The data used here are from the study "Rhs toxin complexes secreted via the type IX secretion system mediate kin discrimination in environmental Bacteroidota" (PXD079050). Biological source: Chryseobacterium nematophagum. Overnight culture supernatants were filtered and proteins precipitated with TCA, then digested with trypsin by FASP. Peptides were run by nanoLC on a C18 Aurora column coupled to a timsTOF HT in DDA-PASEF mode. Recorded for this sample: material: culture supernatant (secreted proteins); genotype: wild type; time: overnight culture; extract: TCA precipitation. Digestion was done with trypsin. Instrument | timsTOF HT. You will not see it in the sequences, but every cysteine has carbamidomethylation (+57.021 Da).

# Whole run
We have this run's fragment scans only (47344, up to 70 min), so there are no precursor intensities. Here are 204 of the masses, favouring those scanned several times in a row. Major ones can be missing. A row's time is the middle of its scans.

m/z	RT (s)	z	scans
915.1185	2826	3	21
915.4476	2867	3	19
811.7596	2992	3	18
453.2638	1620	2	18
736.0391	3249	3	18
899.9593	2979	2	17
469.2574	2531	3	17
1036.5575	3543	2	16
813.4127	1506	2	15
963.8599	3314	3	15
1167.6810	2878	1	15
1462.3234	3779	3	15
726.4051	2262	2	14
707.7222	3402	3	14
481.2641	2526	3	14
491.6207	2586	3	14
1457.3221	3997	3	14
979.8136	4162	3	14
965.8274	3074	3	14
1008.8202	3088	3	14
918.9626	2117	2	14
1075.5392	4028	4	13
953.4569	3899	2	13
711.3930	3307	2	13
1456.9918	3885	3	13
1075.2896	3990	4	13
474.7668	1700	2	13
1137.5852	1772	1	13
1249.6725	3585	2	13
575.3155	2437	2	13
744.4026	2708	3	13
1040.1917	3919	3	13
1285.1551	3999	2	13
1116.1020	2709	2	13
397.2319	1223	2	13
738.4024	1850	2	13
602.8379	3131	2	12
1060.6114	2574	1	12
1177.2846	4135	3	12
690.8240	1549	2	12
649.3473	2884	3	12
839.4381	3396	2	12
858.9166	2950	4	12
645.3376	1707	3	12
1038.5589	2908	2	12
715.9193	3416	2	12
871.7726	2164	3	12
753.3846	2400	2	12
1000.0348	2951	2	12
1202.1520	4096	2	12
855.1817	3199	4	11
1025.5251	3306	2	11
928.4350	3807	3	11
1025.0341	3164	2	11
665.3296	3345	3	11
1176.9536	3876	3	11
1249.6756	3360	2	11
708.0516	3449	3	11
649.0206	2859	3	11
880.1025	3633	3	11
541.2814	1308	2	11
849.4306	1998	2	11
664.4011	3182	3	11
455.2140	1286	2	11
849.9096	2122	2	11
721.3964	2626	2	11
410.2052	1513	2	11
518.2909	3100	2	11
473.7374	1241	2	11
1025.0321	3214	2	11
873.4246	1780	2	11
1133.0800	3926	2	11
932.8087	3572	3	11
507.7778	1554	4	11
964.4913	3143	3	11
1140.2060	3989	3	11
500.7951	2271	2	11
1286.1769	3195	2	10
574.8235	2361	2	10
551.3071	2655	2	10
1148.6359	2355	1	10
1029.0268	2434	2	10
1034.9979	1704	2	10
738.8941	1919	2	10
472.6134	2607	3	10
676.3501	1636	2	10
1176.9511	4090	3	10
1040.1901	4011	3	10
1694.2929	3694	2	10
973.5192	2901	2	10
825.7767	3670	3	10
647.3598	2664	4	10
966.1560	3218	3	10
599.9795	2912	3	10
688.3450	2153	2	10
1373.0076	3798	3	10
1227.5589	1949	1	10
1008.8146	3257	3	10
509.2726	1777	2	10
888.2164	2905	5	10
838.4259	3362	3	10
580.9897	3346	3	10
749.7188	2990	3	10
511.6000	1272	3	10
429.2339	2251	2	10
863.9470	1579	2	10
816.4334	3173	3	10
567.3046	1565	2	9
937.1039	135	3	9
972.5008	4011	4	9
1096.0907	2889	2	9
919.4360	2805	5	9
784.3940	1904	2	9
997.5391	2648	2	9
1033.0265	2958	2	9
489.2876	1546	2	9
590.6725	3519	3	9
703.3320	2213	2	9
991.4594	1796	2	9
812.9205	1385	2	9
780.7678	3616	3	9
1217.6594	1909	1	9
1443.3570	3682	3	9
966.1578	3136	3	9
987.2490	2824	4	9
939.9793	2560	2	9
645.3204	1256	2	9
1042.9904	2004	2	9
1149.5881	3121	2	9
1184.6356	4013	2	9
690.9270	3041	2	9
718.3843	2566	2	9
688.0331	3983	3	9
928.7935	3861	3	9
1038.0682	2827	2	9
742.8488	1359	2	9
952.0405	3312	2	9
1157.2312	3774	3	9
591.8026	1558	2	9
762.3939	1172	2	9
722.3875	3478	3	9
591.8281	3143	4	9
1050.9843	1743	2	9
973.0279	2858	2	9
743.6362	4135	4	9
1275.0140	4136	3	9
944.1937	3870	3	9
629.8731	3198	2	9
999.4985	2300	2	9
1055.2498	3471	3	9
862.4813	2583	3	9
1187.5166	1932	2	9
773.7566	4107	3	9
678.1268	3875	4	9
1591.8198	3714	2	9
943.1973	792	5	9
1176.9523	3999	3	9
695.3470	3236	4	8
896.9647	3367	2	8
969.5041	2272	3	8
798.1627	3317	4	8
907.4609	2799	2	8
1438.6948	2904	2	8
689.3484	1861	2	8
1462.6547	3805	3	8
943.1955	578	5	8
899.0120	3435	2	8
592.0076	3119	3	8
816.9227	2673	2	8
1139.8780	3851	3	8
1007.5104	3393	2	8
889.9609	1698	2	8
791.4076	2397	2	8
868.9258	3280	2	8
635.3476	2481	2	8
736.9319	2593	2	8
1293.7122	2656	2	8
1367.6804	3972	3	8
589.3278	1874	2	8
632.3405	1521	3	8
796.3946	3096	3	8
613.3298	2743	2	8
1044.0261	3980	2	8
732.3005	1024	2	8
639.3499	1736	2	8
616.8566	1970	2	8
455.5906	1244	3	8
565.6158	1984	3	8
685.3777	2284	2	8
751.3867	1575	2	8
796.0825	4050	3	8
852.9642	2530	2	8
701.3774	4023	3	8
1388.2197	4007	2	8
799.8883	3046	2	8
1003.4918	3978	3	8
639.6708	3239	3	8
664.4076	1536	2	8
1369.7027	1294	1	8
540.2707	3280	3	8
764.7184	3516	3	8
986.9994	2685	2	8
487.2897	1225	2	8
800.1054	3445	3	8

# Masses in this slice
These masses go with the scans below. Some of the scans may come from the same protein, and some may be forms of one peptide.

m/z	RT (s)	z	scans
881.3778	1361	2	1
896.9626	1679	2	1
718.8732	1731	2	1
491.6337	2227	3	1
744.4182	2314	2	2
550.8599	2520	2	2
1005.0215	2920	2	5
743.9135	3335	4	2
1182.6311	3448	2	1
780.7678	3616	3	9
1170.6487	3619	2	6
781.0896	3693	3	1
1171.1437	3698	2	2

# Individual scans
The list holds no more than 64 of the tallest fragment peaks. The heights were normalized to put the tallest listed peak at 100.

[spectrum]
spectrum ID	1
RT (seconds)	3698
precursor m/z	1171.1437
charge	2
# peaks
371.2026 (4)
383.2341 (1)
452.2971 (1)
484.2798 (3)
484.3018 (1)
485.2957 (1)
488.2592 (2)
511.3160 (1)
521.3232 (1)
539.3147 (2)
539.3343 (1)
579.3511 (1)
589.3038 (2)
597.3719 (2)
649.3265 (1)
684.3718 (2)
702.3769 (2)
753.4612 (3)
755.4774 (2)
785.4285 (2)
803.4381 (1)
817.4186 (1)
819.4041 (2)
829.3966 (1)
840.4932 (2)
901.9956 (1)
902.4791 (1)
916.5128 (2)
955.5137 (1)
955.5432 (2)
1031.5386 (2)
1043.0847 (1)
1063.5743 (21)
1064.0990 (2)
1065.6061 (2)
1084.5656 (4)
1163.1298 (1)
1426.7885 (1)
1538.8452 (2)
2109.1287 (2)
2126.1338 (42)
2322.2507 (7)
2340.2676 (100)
ID: TLPAGVYTLNLLEN(deam)SGVIISHK selected as M+1
Reliability: 55%
Also possible: TLPAGVYTLNLLEDSGVIISHK selected as M+1 (prob. 20%); TLPAGVYTLN(deam)LLEN(deam)SGVIISHK (prob. 5%); TLPAGVYTLN(deam)LLENSGVIISHK selected as M+1 (prob. 5%)
Protein: a variant or close relative of T9SS C-terminal target domain-containing protein (D1632_17980, A0A3M7L845), if the peptide is right
Annotation under the best match:
371.2026 → y3
484.2798 → y4
597.3719 → y5
753.4612 → y7
840.4932 → y8
955.5137 → y9
1084.5656 → y10
2126.1338 → y20
1063.5743 → y20²⁺
383.2341 → b4
539.3147 → b6
702.3769 → b7
803.4381 → b8
916.5128 → b9
579.3511 → y5-H2O
2109.1287 → y20-NH3
684.3718 → b7-H2O
785.4285 → b8-H2O
2340.2676 → p

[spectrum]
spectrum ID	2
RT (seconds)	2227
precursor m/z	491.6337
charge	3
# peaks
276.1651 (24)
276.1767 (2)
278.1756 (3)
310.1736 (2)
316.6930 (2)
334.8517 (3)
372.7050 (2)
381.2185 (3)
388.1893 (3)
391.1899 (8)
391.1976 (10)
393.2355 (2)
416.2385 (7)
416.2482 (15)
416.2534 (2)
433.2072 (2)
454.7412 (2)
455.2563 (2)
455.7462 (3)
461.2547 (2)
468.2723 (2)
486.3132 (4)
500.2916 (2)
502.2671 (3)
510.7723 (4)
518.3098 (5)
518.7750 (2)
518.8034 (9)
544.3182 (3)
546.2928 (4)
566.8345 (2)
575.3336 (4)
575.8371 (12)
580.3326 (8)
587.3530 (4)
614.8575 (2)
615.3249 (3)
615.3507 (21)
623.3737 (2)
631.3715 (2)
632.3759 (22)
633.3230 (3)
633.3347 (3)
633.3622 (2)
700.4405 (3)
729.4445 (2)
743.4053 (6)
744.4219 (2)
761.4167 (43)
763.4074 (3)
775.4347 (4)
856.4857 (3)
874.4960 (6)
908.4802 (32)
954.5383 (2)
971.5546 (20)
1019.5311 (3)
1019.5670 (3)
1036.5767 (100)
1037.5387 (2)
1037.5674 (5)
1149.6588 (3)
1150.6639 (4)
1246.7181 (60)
ID: LIPIKFELKDTR
Reliability: 99%
Protein: T9SS C-terminal target domain-containing protein (D1632_17980, A0A3M7L845)
Annotation:
276.1651 → y2
391.1899 → y3
632.3759 → y5
316.6930 → y5²⁺
761.4167 → y6
381.2185 → y6²⁺
908.4802 → y7
454.7412 → y7²⁺
1036.5767 → y8
1149.6588 → y9
575.3336 → y9²⁺
1246.7181 → y10
502.2671 → y4-NH3
615.3507 → y5-NH3
743.4053 → y6-H2O
372.7050 → y6-NH3²⁺
1019.5670 → y8-NH3
614.8575 → y10-H2O²⁺
1150.6639 → y9 isotope

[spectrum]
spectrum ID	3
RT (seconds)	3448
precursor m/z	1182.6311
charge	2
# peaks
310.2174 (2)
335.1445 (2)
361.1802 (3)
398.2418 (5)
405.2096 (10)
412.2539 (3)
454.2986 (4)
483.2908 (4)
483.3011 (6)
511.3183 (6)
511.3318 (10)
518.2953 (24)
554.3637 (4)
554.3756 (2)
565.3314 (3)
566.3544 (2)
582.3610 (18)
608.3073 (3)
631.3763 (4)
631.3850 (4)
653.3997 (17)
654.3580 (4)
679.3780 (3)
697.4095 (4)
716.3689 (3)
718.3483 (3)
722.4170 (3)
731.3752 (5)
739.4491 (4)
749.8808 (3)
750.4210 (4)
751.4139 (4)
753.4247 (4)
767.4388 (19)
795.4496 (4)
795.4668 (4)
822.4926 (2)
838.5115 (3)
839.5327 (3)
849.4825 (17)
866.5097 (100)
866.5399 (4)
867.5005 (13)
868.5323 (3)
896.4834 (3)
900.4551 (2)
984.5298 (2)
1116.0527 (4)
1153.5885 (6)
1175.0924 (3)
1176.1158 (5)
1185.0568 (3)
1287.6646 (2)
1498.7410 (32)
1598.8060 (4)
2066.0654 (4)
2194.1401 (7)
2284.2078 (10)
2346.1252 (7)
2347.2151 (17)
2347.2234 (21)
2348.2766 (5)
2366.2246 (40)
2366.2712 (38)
ID: VAQVLAANVPDYDITYILGNSK
Reliability: 99%
Protein: T9SS C-terminal target domain-containing protein (D1632_17980, A0A3M7L845)
Annotation:
405.2096 → y4
518.2953 → y5
631.3763 → y6
1498.7410 → y13
749.8808 → y13²⁺
2066.0654 → y19
2194.1401 → y20
398.2418 → b4
511.3183 → b5
582.3610 → b6
653.3997 → b7
767.4388 → b8
866.5097 → b9
565.3314 → b6-NH3
750.4210 → b8-NH3
849.4825 → b9-NH3
554.3637 → a6
739.4491 → a8
838.5115 → a9
412.2539 → AQVL internal

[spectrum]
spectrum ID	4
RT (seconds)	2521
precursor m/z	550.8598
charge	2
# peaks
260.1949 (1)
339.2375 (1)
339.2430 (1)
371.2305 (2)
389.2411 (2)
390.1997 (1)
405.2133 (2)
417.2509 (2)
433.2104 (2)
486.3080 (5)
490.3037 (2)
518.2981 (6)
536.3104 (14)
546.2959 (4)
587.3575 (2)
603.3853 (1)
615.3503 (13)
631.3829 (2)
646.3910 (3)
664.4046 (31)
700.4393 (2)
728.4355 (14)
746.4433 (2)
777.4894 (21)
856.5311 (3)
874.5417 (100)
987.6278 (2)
Compared with scan 2, the neutral mass is about 372.17 Da lighter. Shifted by that mass: that scan's y5 to 260.1949 (y2 here), y6 to 389.2411 (y3 here), y7 to 536.3104 (y4 here), y8 to 664.4046 (y5 here), y9 to 777.4894 (y6 here).
ID: LIPIKFELK
Reliability: 99%
Protein: T9SS C-terminal target domain-containing protein (D1632_17980, A0A3M7L845)
Annotation:
260.1949 → y2
389.2411 → y3
536.3104 → y4
664.4046 → y5
777.4894 → y6
874.5417 → y7
987.6278 → y8
371.2305 → y3-H2O
518.2981 → y4-H2O
646.3910 → y5-H2O
856.5311 → y7-H2O
339.2375 → PIK internal
405.2133 → KFE internal
486.3080 → PIKF internal
615.3503 → PIKFE internal
728.4355 → PIKFEL internal

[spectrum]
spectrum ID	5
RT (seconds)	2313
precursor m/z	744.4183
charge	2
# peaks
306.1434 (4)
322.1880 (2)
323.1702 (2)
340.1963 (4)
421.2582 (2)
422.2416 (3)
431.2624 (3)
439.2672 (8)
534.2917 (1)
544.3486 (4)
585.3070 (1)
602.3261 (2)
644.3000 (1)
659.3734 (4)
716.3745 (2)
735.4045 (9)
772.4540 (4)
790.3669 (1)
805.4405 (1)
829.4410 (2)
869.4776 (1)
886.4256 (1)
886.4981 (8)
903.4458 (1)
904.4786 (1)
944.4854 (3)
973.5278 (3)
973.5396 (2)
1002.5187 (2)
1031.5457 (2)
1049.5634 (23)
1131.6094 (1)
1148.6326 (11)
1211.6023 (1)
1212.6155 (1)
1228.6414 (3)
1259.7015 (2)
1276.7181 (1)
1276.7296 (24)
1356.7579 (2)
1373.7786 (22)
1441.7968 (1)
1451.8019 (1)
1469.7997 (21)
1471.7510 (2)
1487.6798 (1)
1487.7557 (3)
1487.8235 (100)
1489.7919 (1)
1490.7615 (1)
ID: no confident match

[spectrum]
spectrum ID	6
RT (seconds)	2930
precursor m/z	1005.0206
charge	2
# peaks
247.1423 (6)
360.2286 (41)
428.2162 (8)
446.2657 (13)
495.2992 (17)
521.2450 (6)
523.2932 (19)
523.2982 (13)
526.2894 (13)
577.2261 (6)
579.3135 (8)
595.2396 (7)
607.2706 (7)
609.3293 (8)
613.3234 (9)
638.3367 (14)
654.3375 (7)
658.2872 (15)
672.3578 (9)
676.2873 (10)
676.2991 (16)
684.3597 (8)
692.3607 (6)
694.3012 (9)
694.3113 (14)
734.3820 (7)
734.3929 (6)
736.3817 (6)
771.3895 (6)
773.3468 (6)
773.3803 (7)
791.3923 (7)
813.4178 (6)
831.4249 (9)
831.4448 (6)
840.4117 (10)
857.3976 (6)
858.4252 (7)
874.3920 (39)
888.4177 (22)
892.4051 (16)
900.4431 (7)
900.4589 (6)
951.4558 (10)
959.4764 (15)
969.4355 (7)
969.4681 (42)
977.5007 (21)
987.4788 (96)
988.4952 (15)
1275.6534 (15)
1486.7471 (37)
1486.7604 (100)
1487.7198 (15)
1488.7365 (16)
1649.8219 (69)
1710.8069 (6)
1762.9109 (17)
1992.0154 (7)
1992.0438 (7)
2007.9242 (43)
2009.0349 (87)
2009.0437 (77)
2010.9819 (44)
ID: FVIYPNPVNNELYIEGK
Reliability: 90%
Protein: T9SS C-terminal target domain-containing protein (D1632_17980, A0A3M7L845)
Annotation:
446.2657 → y4
609.3293 → y5
1275.6534 → y11
638.3367 → y11²⁺
1486.7471 → y13
1649.8219 → y14
1762.9109 → y15
247.1423 → b2
360.2286 → b3
523.2932 → b4
734.3820 → b6
831.4448 → b7
813.4178 → b7-H2O
495.2992 → a4
2009.0437 → p

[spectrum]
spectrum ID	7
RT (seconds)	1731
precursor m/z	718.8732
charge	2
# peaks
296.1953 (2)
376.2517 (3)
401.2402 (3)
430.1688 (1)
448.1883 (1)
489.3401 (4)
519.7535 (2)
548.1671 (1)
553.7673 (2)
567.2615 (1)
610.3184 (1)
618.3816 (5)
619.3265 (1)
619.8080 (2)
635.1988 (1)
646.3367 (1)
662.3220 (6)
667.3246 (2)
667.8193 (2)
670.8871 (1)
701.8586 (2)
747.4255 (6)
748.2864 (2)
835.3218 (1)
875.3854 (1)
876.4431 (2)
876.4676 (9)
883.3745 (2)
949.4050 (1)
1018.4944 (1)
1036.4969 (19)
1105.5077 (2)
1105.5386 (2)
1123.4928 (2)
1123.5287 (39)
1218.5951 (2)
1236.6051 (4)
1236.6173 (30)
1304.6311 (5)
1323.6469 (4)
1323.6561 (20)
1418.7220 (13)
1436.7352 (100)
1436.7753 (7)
ID: LSLSCEEELTKK
Reliability: 99%
Protein: Uncharacterized protein (D1632_04950, A0A3M7LDI8)
Annotation:
376.2517 → y3
489.3401 → y4
618.3816 → y5
747.4255 → y6
876.4676 → y7
1036.4969 → y8
1123.5287 → y9
1236.6173 → y10
1323.6469 → y11
662.3220 → y11²⁺
401.2402 → b4
1018.4944 → y8-H2O
1218.5951 → y10-H2O
296.1953 → b3-H2O
1436.7352 → p
448.1883 → SLSC internal
548.1671 → CEEE internal

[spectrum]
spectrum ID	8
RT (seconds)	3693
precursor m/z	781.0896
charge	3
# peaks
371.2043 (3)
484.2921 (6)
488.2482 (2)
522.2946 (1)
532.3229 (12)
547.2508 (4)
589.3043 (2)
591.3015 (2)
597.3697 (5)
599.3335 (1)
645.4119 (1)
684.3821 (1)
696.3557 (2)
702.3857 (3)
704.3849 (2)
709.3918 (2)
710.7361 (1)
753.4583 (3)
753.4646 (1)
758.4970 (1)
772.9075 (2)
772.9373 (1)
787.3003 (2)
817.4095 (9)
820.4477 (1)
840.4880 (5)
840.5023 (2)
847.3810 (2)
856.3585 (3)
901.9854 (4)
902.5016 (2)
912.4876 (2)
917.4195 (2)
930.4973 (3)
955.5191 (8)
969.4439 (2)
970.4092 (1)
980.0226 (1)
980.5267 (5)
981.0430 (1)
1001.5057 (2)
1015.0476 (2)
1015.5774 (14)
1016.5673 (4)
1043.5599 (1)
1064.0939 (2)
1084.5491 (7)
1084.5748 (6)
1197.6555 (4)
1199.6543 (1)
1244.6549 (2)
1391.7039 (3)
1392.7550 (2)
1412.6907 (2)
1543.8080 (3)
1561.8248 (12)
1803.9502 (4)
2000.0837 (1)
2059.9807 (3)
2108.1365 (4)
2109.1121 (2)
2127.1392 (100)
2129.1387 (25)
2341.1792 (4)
ID: TLPAGVYTLN(deam)LLEN(deam)SGVIISHK
Reliability: 90%
Protein: a variant or close relative of T9SS C-terminal target domain-containing protein (D1632_17980, A0A3M7L845)
Annotation:
371.2043 → y3
484.2921 → y4
597.3697 → y5
753.4646 → y7
840.4880 → y8
955.5191 → y9
1084.5748 → y10
1197.6555 → y11
599.3335 → y11²⁺
820.4477 → y15²⁺
901.9854 → y16²⁺
980.0226 → y18²⁺
2127.1392 → y20
702.3857 → b7
704.3849 → y13-H2O²⁺
2109.1121 → y20-H2O
684.3821 → b7-H2O
488.2482 → PAGVY internal
589.3043 → PAGVYT internal

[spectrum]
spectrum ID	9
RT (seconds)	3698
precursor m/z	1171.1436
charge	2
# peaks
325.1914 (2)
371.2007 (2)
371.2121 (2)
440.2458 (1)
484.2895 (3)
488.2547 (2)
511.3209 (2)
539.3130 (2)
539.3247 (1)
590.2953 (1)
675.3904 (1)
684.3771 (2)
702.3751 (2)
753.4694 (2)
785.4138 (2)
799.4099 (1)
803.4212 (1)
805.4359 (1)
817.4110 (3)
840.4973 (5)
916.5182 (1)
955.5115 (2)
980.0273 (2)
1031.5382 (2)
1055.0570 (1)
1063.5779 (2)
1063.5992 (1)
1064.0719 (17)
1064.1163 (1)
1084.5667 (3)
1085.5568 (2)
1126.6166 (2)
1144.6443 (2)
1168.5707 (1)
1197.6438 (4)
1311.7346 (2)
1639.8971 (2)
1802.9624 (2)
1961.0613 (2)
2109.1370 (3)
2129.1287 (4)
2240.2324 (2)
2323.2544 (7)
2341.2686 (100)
Same neutral mass as scan 8, in a different charge state and at about the same time. Shared peaks include scan 8's y3, y4, y7, y8, y9, y10, y11 and y18²⁺.
ID: TLPAGVYTLN(deam)LLEN(deam)SGVIISHK
Reliability: 98%
Protein: a variant or close relative of T9SS C-terminal target domain-containing protein (D1632_17980, A0A3M7L845)
Annotation:
371.2007 → y3
484.2895 → y4
753.4694 → y7
840.4973 → y8
955.5115 → y9
1084.5667 → y10
1197.6438 → y11
1639.8971 → y15
1802.9624 → y16
980.0273 → y18²⁺
1064.0719 → y20²⁺
2240.2324 → y21
440.2458 → b5
539.3130 → b6
702.3751 → b7
803.4212 → b8
916.5182 → b9
1031.5382 → b10
1144.6443 → b11
2109.1370 → y20-H2O
1055.0570 → y20-H2O²⁺
684.3771 → b7-H2O
785.4138 → b8-H2O
1126.6166 → b11-H2O
511.3209 → a6
2341.2686 → p
488.2547 → PAGVY internal

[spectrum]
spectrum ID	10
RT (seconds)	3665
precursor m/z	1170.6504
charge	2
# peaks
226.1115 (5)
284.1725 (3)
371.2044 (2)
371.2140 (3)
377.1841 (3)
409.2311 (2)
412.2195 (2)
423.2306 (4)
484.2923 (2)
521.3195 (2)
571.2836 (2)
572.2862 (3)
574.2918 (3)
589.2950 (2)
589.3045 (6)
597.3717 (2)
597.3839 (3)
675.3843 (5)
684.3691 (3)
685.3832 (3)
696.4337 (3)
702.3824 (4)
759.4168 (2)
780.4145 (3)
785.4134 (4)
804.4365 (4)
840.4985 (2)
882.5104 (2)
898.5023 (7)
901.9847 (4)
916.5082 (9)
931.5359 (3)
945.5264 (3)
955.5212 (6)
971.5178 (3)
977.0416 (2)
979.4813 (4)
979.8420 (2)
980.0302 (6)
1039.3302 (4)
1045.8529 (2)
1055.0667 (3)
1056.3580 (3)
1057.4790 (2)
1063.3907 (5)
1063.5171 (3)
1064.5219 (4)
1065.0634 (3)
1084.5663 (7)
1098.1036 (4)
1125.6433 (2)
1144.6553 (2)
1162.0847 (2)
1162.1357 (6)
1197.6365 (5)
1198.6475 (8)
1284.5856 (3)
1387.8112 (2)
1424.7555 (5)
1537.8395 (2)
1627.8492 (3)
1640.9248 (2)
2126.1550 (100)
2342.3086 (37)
ID: TLPAGVYTLNLLEDSGVIISHK
Reliability: 99%
Protein: T9SS C-terminal target domain-containing protein (D1632_17980, A0A3M7L845)
Annotation:
284.1725 → y2
371.2044 → y3
484.2923 → y4
597.3717 → y5
696.4337 → y6
840.4985 → y8
955.5212 → y9
1084.5663 → y10
1197.6365 → y11
1424.7555 → y13
1537.8395 → y14
2126.1550 → y20
702.3824 → b7
916.5082 → b9
1055.0667 → y20-NH3²⁺
684.3691 → b7-H2O
785.4134 → b8-H2O
898.5023 → b9-H2O
1125.6433 → b11-H2O
1627.8492 → b16-NH3
1162.1357 → p-NH3²⁺
589.2950 → PAGVYT internal

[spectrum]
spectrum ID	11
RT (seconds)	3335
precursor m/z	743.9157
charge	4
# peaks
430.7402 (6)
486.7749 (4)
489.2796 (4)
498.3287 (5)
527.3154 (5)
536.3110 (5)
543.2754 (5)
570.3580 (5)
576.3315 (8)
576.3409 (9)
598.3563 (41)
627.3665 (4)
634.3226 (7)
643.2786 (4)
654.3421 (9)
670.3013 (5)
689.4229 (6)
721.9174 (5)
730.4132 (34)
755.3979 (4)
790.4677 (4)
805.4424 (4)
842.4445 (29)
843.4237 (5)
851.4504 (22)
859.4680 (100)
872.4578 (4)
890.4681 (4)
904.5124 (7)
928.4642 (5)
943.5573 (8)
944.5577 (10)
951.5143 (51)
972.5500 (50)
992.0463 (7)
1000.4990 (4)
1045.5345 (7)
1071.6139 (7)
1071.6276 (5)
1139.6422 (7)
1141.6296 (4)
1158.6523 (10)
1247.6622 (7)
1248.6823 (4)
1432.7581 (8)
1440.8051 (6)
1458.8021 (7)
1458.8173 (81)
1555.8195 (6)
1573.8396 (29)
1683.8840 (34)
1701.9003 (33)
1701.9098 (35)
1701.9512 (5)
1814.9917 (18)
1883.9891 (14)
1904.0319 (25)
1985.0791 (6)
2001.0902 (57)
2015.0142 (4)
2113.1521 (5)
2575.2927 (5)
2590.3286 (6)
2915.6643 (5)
ID: KGDILAFNIVSIQDPLTDKNTITNTLK
Reliability: 99%
Protein: Uncharacterized protein (D1632_04950, A0A3M7LDI8)
Annotation:
576.3315 → y5
689.4229 → y6
790.4677 → y7
904.5124 → y8
1248.6823 → y11
1458.8173 → y13
1573.8396 → y14
1701.9003 → y15
851.4504 → y15²⁺
1814.9917 → y16
951.5143 → y17²⁺
2001.0902 → y18
527.3154 → b5
598.3563 → b6
859.4680 → b8
972.5500 → b9
486.7749 → b9²⁺
1071.6139 → b10
536.3110 → b10²⁺
1158.6523 → b11
1440.8051 → y13-H2O
1555.8195 → y14-H2O
1683.8840 → y15-H2O
1883.9891 → y17-H2O
992.0463 → y18-H2O²⁺
842.4445 → b8-NH3
1141.6296 → b11-NH3
627.3665 → b12-H2O²⁺
570.3580 → a6
944.5577 → a9

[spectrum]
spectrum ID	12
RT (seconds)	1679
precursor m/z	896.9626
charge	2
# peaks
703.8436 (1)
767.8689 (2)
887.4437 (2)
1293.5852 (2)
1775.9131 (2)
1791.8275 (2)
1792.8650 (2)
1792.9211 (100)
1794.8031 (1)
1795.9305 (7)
ID: VNTNAEERYNTIQLK
Reliability: 60%
Protein: Uncharacterized protein (D1632_04950, A0A3M7LDI8), if the peptide is right
Annotation:
1792.9211 → p

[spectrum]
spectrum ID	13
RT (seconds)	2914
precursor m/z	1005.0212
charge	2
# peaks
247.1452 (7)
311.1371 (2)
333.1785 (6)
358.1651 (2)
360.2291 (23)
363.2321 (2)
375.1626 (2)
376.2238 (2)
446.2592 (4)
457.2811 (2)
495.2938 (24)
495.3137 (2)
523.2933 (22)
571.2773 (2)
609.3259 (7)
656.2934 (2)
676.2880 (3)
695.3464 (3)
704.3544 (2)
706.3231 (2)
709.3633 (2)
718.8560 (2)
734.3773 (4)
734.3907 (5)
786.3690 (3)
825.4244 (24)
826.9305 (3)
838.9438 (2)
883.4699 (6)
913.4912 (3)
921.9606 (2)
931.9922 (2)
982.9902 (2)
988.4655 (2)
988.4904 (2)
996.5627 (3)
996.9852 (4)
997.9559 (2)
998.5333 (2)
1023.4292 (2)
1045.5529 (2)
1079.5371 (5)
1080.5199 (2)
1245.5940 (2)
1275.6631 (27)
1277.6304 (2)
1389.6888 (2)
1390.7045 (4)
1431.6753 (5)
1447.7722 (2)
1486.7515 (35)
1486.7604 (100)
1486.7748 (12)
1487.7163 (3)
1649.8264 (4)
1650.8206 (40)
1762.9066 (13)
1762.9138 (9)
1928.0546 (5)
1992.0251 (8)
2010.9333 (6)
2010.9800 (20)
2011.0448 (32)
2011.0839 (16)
Same precursor as scan 6 and at about the same time. The peaks in common include that scan's b4, b6, y4, y5, y11, y13, y14 and y15.
ID: FVIYPNPVNNELYIEGK
Reliability: 99%
Protein: T9SS C-terminal target domain-containing protein (D1632_17980, A0A3M7L845)
Annotation:
333.1785 → y3
446.2592 → y4
609.3259 → y5
1079.5371 → y9
1275.6631 → y11
1389.6888 → y12
1486.7515 → y13
1649.8264 → y14
825.4244 → y14²⁺
1762.9066 → y15
247.1452 → b2
360.2291 → b3
523.2933 → b4
734.3907 → b6
913.4912 → b8-NH3
376.2238 → VIY internal

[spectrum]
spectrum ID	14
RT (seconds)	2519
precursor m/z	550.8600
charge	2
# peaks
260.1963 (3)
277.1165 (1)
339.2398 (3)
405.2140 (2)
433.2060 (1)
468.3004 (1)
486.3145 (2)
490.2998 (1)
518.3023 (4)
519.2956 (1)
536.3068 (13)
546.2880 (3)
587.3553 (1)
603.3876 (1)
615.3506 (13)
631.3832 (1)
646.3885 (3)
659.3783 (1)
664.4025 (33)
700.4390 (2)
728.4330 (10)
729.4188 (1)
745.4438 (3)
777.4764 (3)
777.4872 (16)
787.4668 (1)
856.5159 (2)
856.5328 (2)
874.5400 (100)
Same precursor as scan 4 and at about the same time. Shared peaks include scan 4's y2, y4, y5, y6 and y7.
ID: LIPIKFELK
Reliability: 99%
Protein: T9SS C-terminal target domain-containing protein (D1632_17980, A0A3M7L845)
Annotation:
260.1963 → y2
536.3068 → y4
664.4025 → y5
777.4872 → y6
874.5400 → y7
518.3023 → y4-H2O
646.3885 → y5-H2O
856.5328 → y7-H2O
277.1165 → FE internal
339.2398 → PIK internal
405.2140 → KFE internal
615.3506 → PIKFE internal
728.4330 → PIKFEL internal

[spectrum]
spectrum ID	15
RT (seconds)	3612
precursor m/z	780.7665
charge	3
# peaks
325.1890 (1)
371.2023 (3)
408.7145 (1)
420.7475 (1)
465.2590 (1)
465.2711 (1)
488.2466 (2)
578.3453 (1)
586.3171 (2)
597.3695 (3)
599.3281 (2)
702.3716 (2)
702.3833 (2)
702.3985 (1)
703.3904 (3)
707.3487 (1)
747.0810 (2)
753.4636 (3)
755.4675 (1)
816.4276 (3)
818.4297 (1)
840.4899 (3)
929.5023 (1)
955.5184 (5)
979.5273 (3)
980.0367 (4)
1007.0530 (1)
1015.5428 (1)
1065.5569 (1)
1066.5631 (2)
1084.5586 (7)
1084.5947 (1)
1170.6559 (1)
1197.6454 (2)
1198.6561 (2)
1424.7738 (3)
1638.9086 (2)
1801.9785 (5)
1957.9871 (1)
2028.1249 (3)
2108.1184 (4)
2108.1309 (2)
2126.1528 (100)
Same neutral mass as scan 10, at another charge. The peaks in common include scan 10's y3, y5, y8, y9, y10, y11, y13 and y20.
ID: TLPAGVYTLNLLEDSGVIISHK
Reliability: 99%
Protein: T9SS C-terminal target domain-containing protein (D1632_17980, A0A3M7L845)
Annotation:
371.2023 → y3
597.3695 → y5
753.4636 → y7
840.4899 → y8
420.7475 → y8²⁺
955.5184 → y9
1084.5586 → y10
1197.6454 → y11
599.3281 → y11²⁺
1424.7738 → y13
1638.9086 → y15
1801.9785 → y16
979.5273 → y18²⁺
2126.1528 → y20
747.0810 → y21³⁺
702.3833 → b7
1066.5631 → y10-H2O
2108.1309 → y20-H2O
325.1890 → PAGV internal
488.2466 → PAGVY internal
980.0367 → y18²⁺ isotope
1198.6561 → y11 isotope

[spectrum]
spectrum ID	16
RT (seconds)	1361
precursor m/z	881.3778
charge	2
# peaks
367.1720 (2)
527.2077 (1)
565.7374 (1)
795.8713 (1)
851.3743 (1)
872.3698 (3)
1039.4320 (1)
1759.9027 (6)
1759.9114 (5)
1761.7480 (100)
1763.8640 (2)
ID: HAASCPVGMGVSCSADR
Reliability: 90%
Protein: Fumarate hydratase class I (D1631_04175, A0A3M7TEX2)
Annotation:
851.3743 → y8
1039.4320 → y10
367.1720 → b4
527.2077 → b5
872.3698 → p-H2O²⁺
1761.7480 → p

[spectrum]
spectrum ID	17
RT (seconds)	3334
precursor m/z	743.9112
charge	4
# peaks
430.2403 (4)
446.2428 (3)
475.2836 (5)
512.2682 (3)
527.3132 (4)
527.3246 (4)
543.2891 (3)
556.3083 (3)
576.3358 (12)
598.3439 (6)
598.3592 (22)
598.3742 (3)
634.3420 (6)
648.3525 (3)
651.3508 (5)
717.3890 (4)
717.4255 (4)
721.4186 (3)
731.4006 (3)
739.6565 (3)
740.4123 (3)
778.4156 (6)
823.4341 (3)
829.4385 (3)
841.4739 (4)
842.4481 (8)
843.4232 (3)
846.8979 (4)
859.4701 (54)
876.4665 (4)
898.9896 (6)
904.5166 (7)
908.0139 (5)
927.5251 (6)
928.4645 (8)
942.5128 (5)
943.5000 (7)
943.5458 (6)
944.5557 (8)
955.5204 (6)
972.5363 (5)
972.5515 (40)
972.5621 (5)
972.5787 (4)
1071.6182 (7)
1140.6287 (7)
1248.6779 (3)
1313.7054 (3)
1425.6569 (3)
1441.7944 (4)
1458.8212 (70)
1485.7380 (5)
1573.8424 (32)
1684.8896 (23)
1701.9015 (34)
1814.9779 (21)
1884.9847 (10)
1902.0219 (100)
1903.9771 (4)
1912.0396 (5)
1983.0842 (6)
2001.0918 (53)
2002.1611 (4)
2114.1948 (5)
Same precursor as scan 11 and at about the same time. Recurring here: scan 11's y5, y8, y11, y13, y14, y15, y16 and y18.
ID: KGDILAFNIVSIQDPLTDKNTITNTLK
Reliability: 99%
Protein: Uncharacterized protein (D1632_04950, A0A3M7LDI8)
Annotation:
475.2836 → y4
576.3358 → y5
904.5166 → y8
1248.6779 → y11
1458.8212 → y13
1573.8424 → y14
1701.9015 → y15
1814.9779 → y16
908.0139 → y16²⁺
1902.0219 → y17
2001.0918 → y18
2114.1948 → y19
527.3132 → b5
598.3592 → b6
859.4701 → b8
430.2403 → b8²⁺
972.5515 → b9
1071.6182 → b10
1441.7944 → y13-NH3
778.4156 → y14-H2O²⁺
1684.8896 → y15-NH3
898.9896 → y16-H2O²⁺
1884.9847 → y17-NH3
942.5128 → y17-H2O²⁺
1983.0842 → y18-H2O
842.4481 → b8-NH3
955.5204 → b9-NH3
1140.6287 → b11-H2O
944.5557 → a9
739.6565 → p-NH3⁴⁺
446.2428 → LAFN internal

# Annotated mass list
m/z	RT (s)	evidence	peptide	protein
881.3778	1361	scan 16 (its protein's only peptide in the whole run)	HAASCPVGMGVSCSADR	Fumarate hydratase class I (A0A3M7TEX2) (rests on one peptide)
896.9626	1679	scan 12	VNTNAEERYNTIQLK (uncertain)	Uncharacterized protein (A0A3M7LDI8), if the peptide is right
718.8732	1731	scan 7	LSLSCEEELTKK	Uncharacterized protein (A0A3M7LDI8)
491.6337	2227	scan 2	LIPIKFELKDTR	T9SS C-terminal target domain-containing protein (A0A3M7L845)
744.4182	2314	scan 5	not assigned	-
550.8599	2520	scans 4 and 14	LIPIKFELK	T9SS C-terminal target domain-containing protein (A0A3M7L845)
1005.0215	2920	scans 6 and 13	FVIYPNPVNNELYIEGK	T9SS C-terminal target domain-containing protein (A0A3M7L845)
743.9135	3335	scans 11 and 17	KGDILAFNIVSIQDPLTDKNTITNTLK	Uncharacterized protein (A0A3M7LDI8)
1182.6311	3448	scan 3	VAQVLAANVPDYDITYILGNSK	T9SS C-terminal target domain-containing protein (A0A3M7L845)
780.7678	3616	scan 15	TLPAGVYTLNLLEDSGVIISHK	T9SS C-terminal target domain-containing protein (A0A3M7L845)
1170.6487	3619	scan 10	TLPAGVYTLNLLEDSGVIISHK	T9SS C-terminal target domain-containing protein (A0A3M7L845)
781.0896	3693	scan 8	TLPAGVYTLN(deam)LLEN(deam)SGVIISHK	a variant or close relative of T9SS C-terminal target domain-containing protein (A0A3M7L845)
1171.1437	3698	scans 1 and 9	TLPAGVYTLN(deam)LLEN(deam)SGVIISHK	a variant or close relative of T9SS C-terminal target domain-containing protein (A0A3M7L845)

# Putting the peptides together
- Scans 2, 3, 4, 6, 8, 9, 10, 13, 14 and 15: 6 peptides of T9SS C-terminal target domain-containing protein (D1632_17980, A0A3M7L845) or of its close relatives. Scan 1 may belong here too.
- Scans 7, 11 and 17: 2 peptides of Uncharacterized protein (D1632_04950, A0A3M7LDI8). These scans cover residues 86-97 and 133-159 of its 163 residues. Scan 12 may belong here too.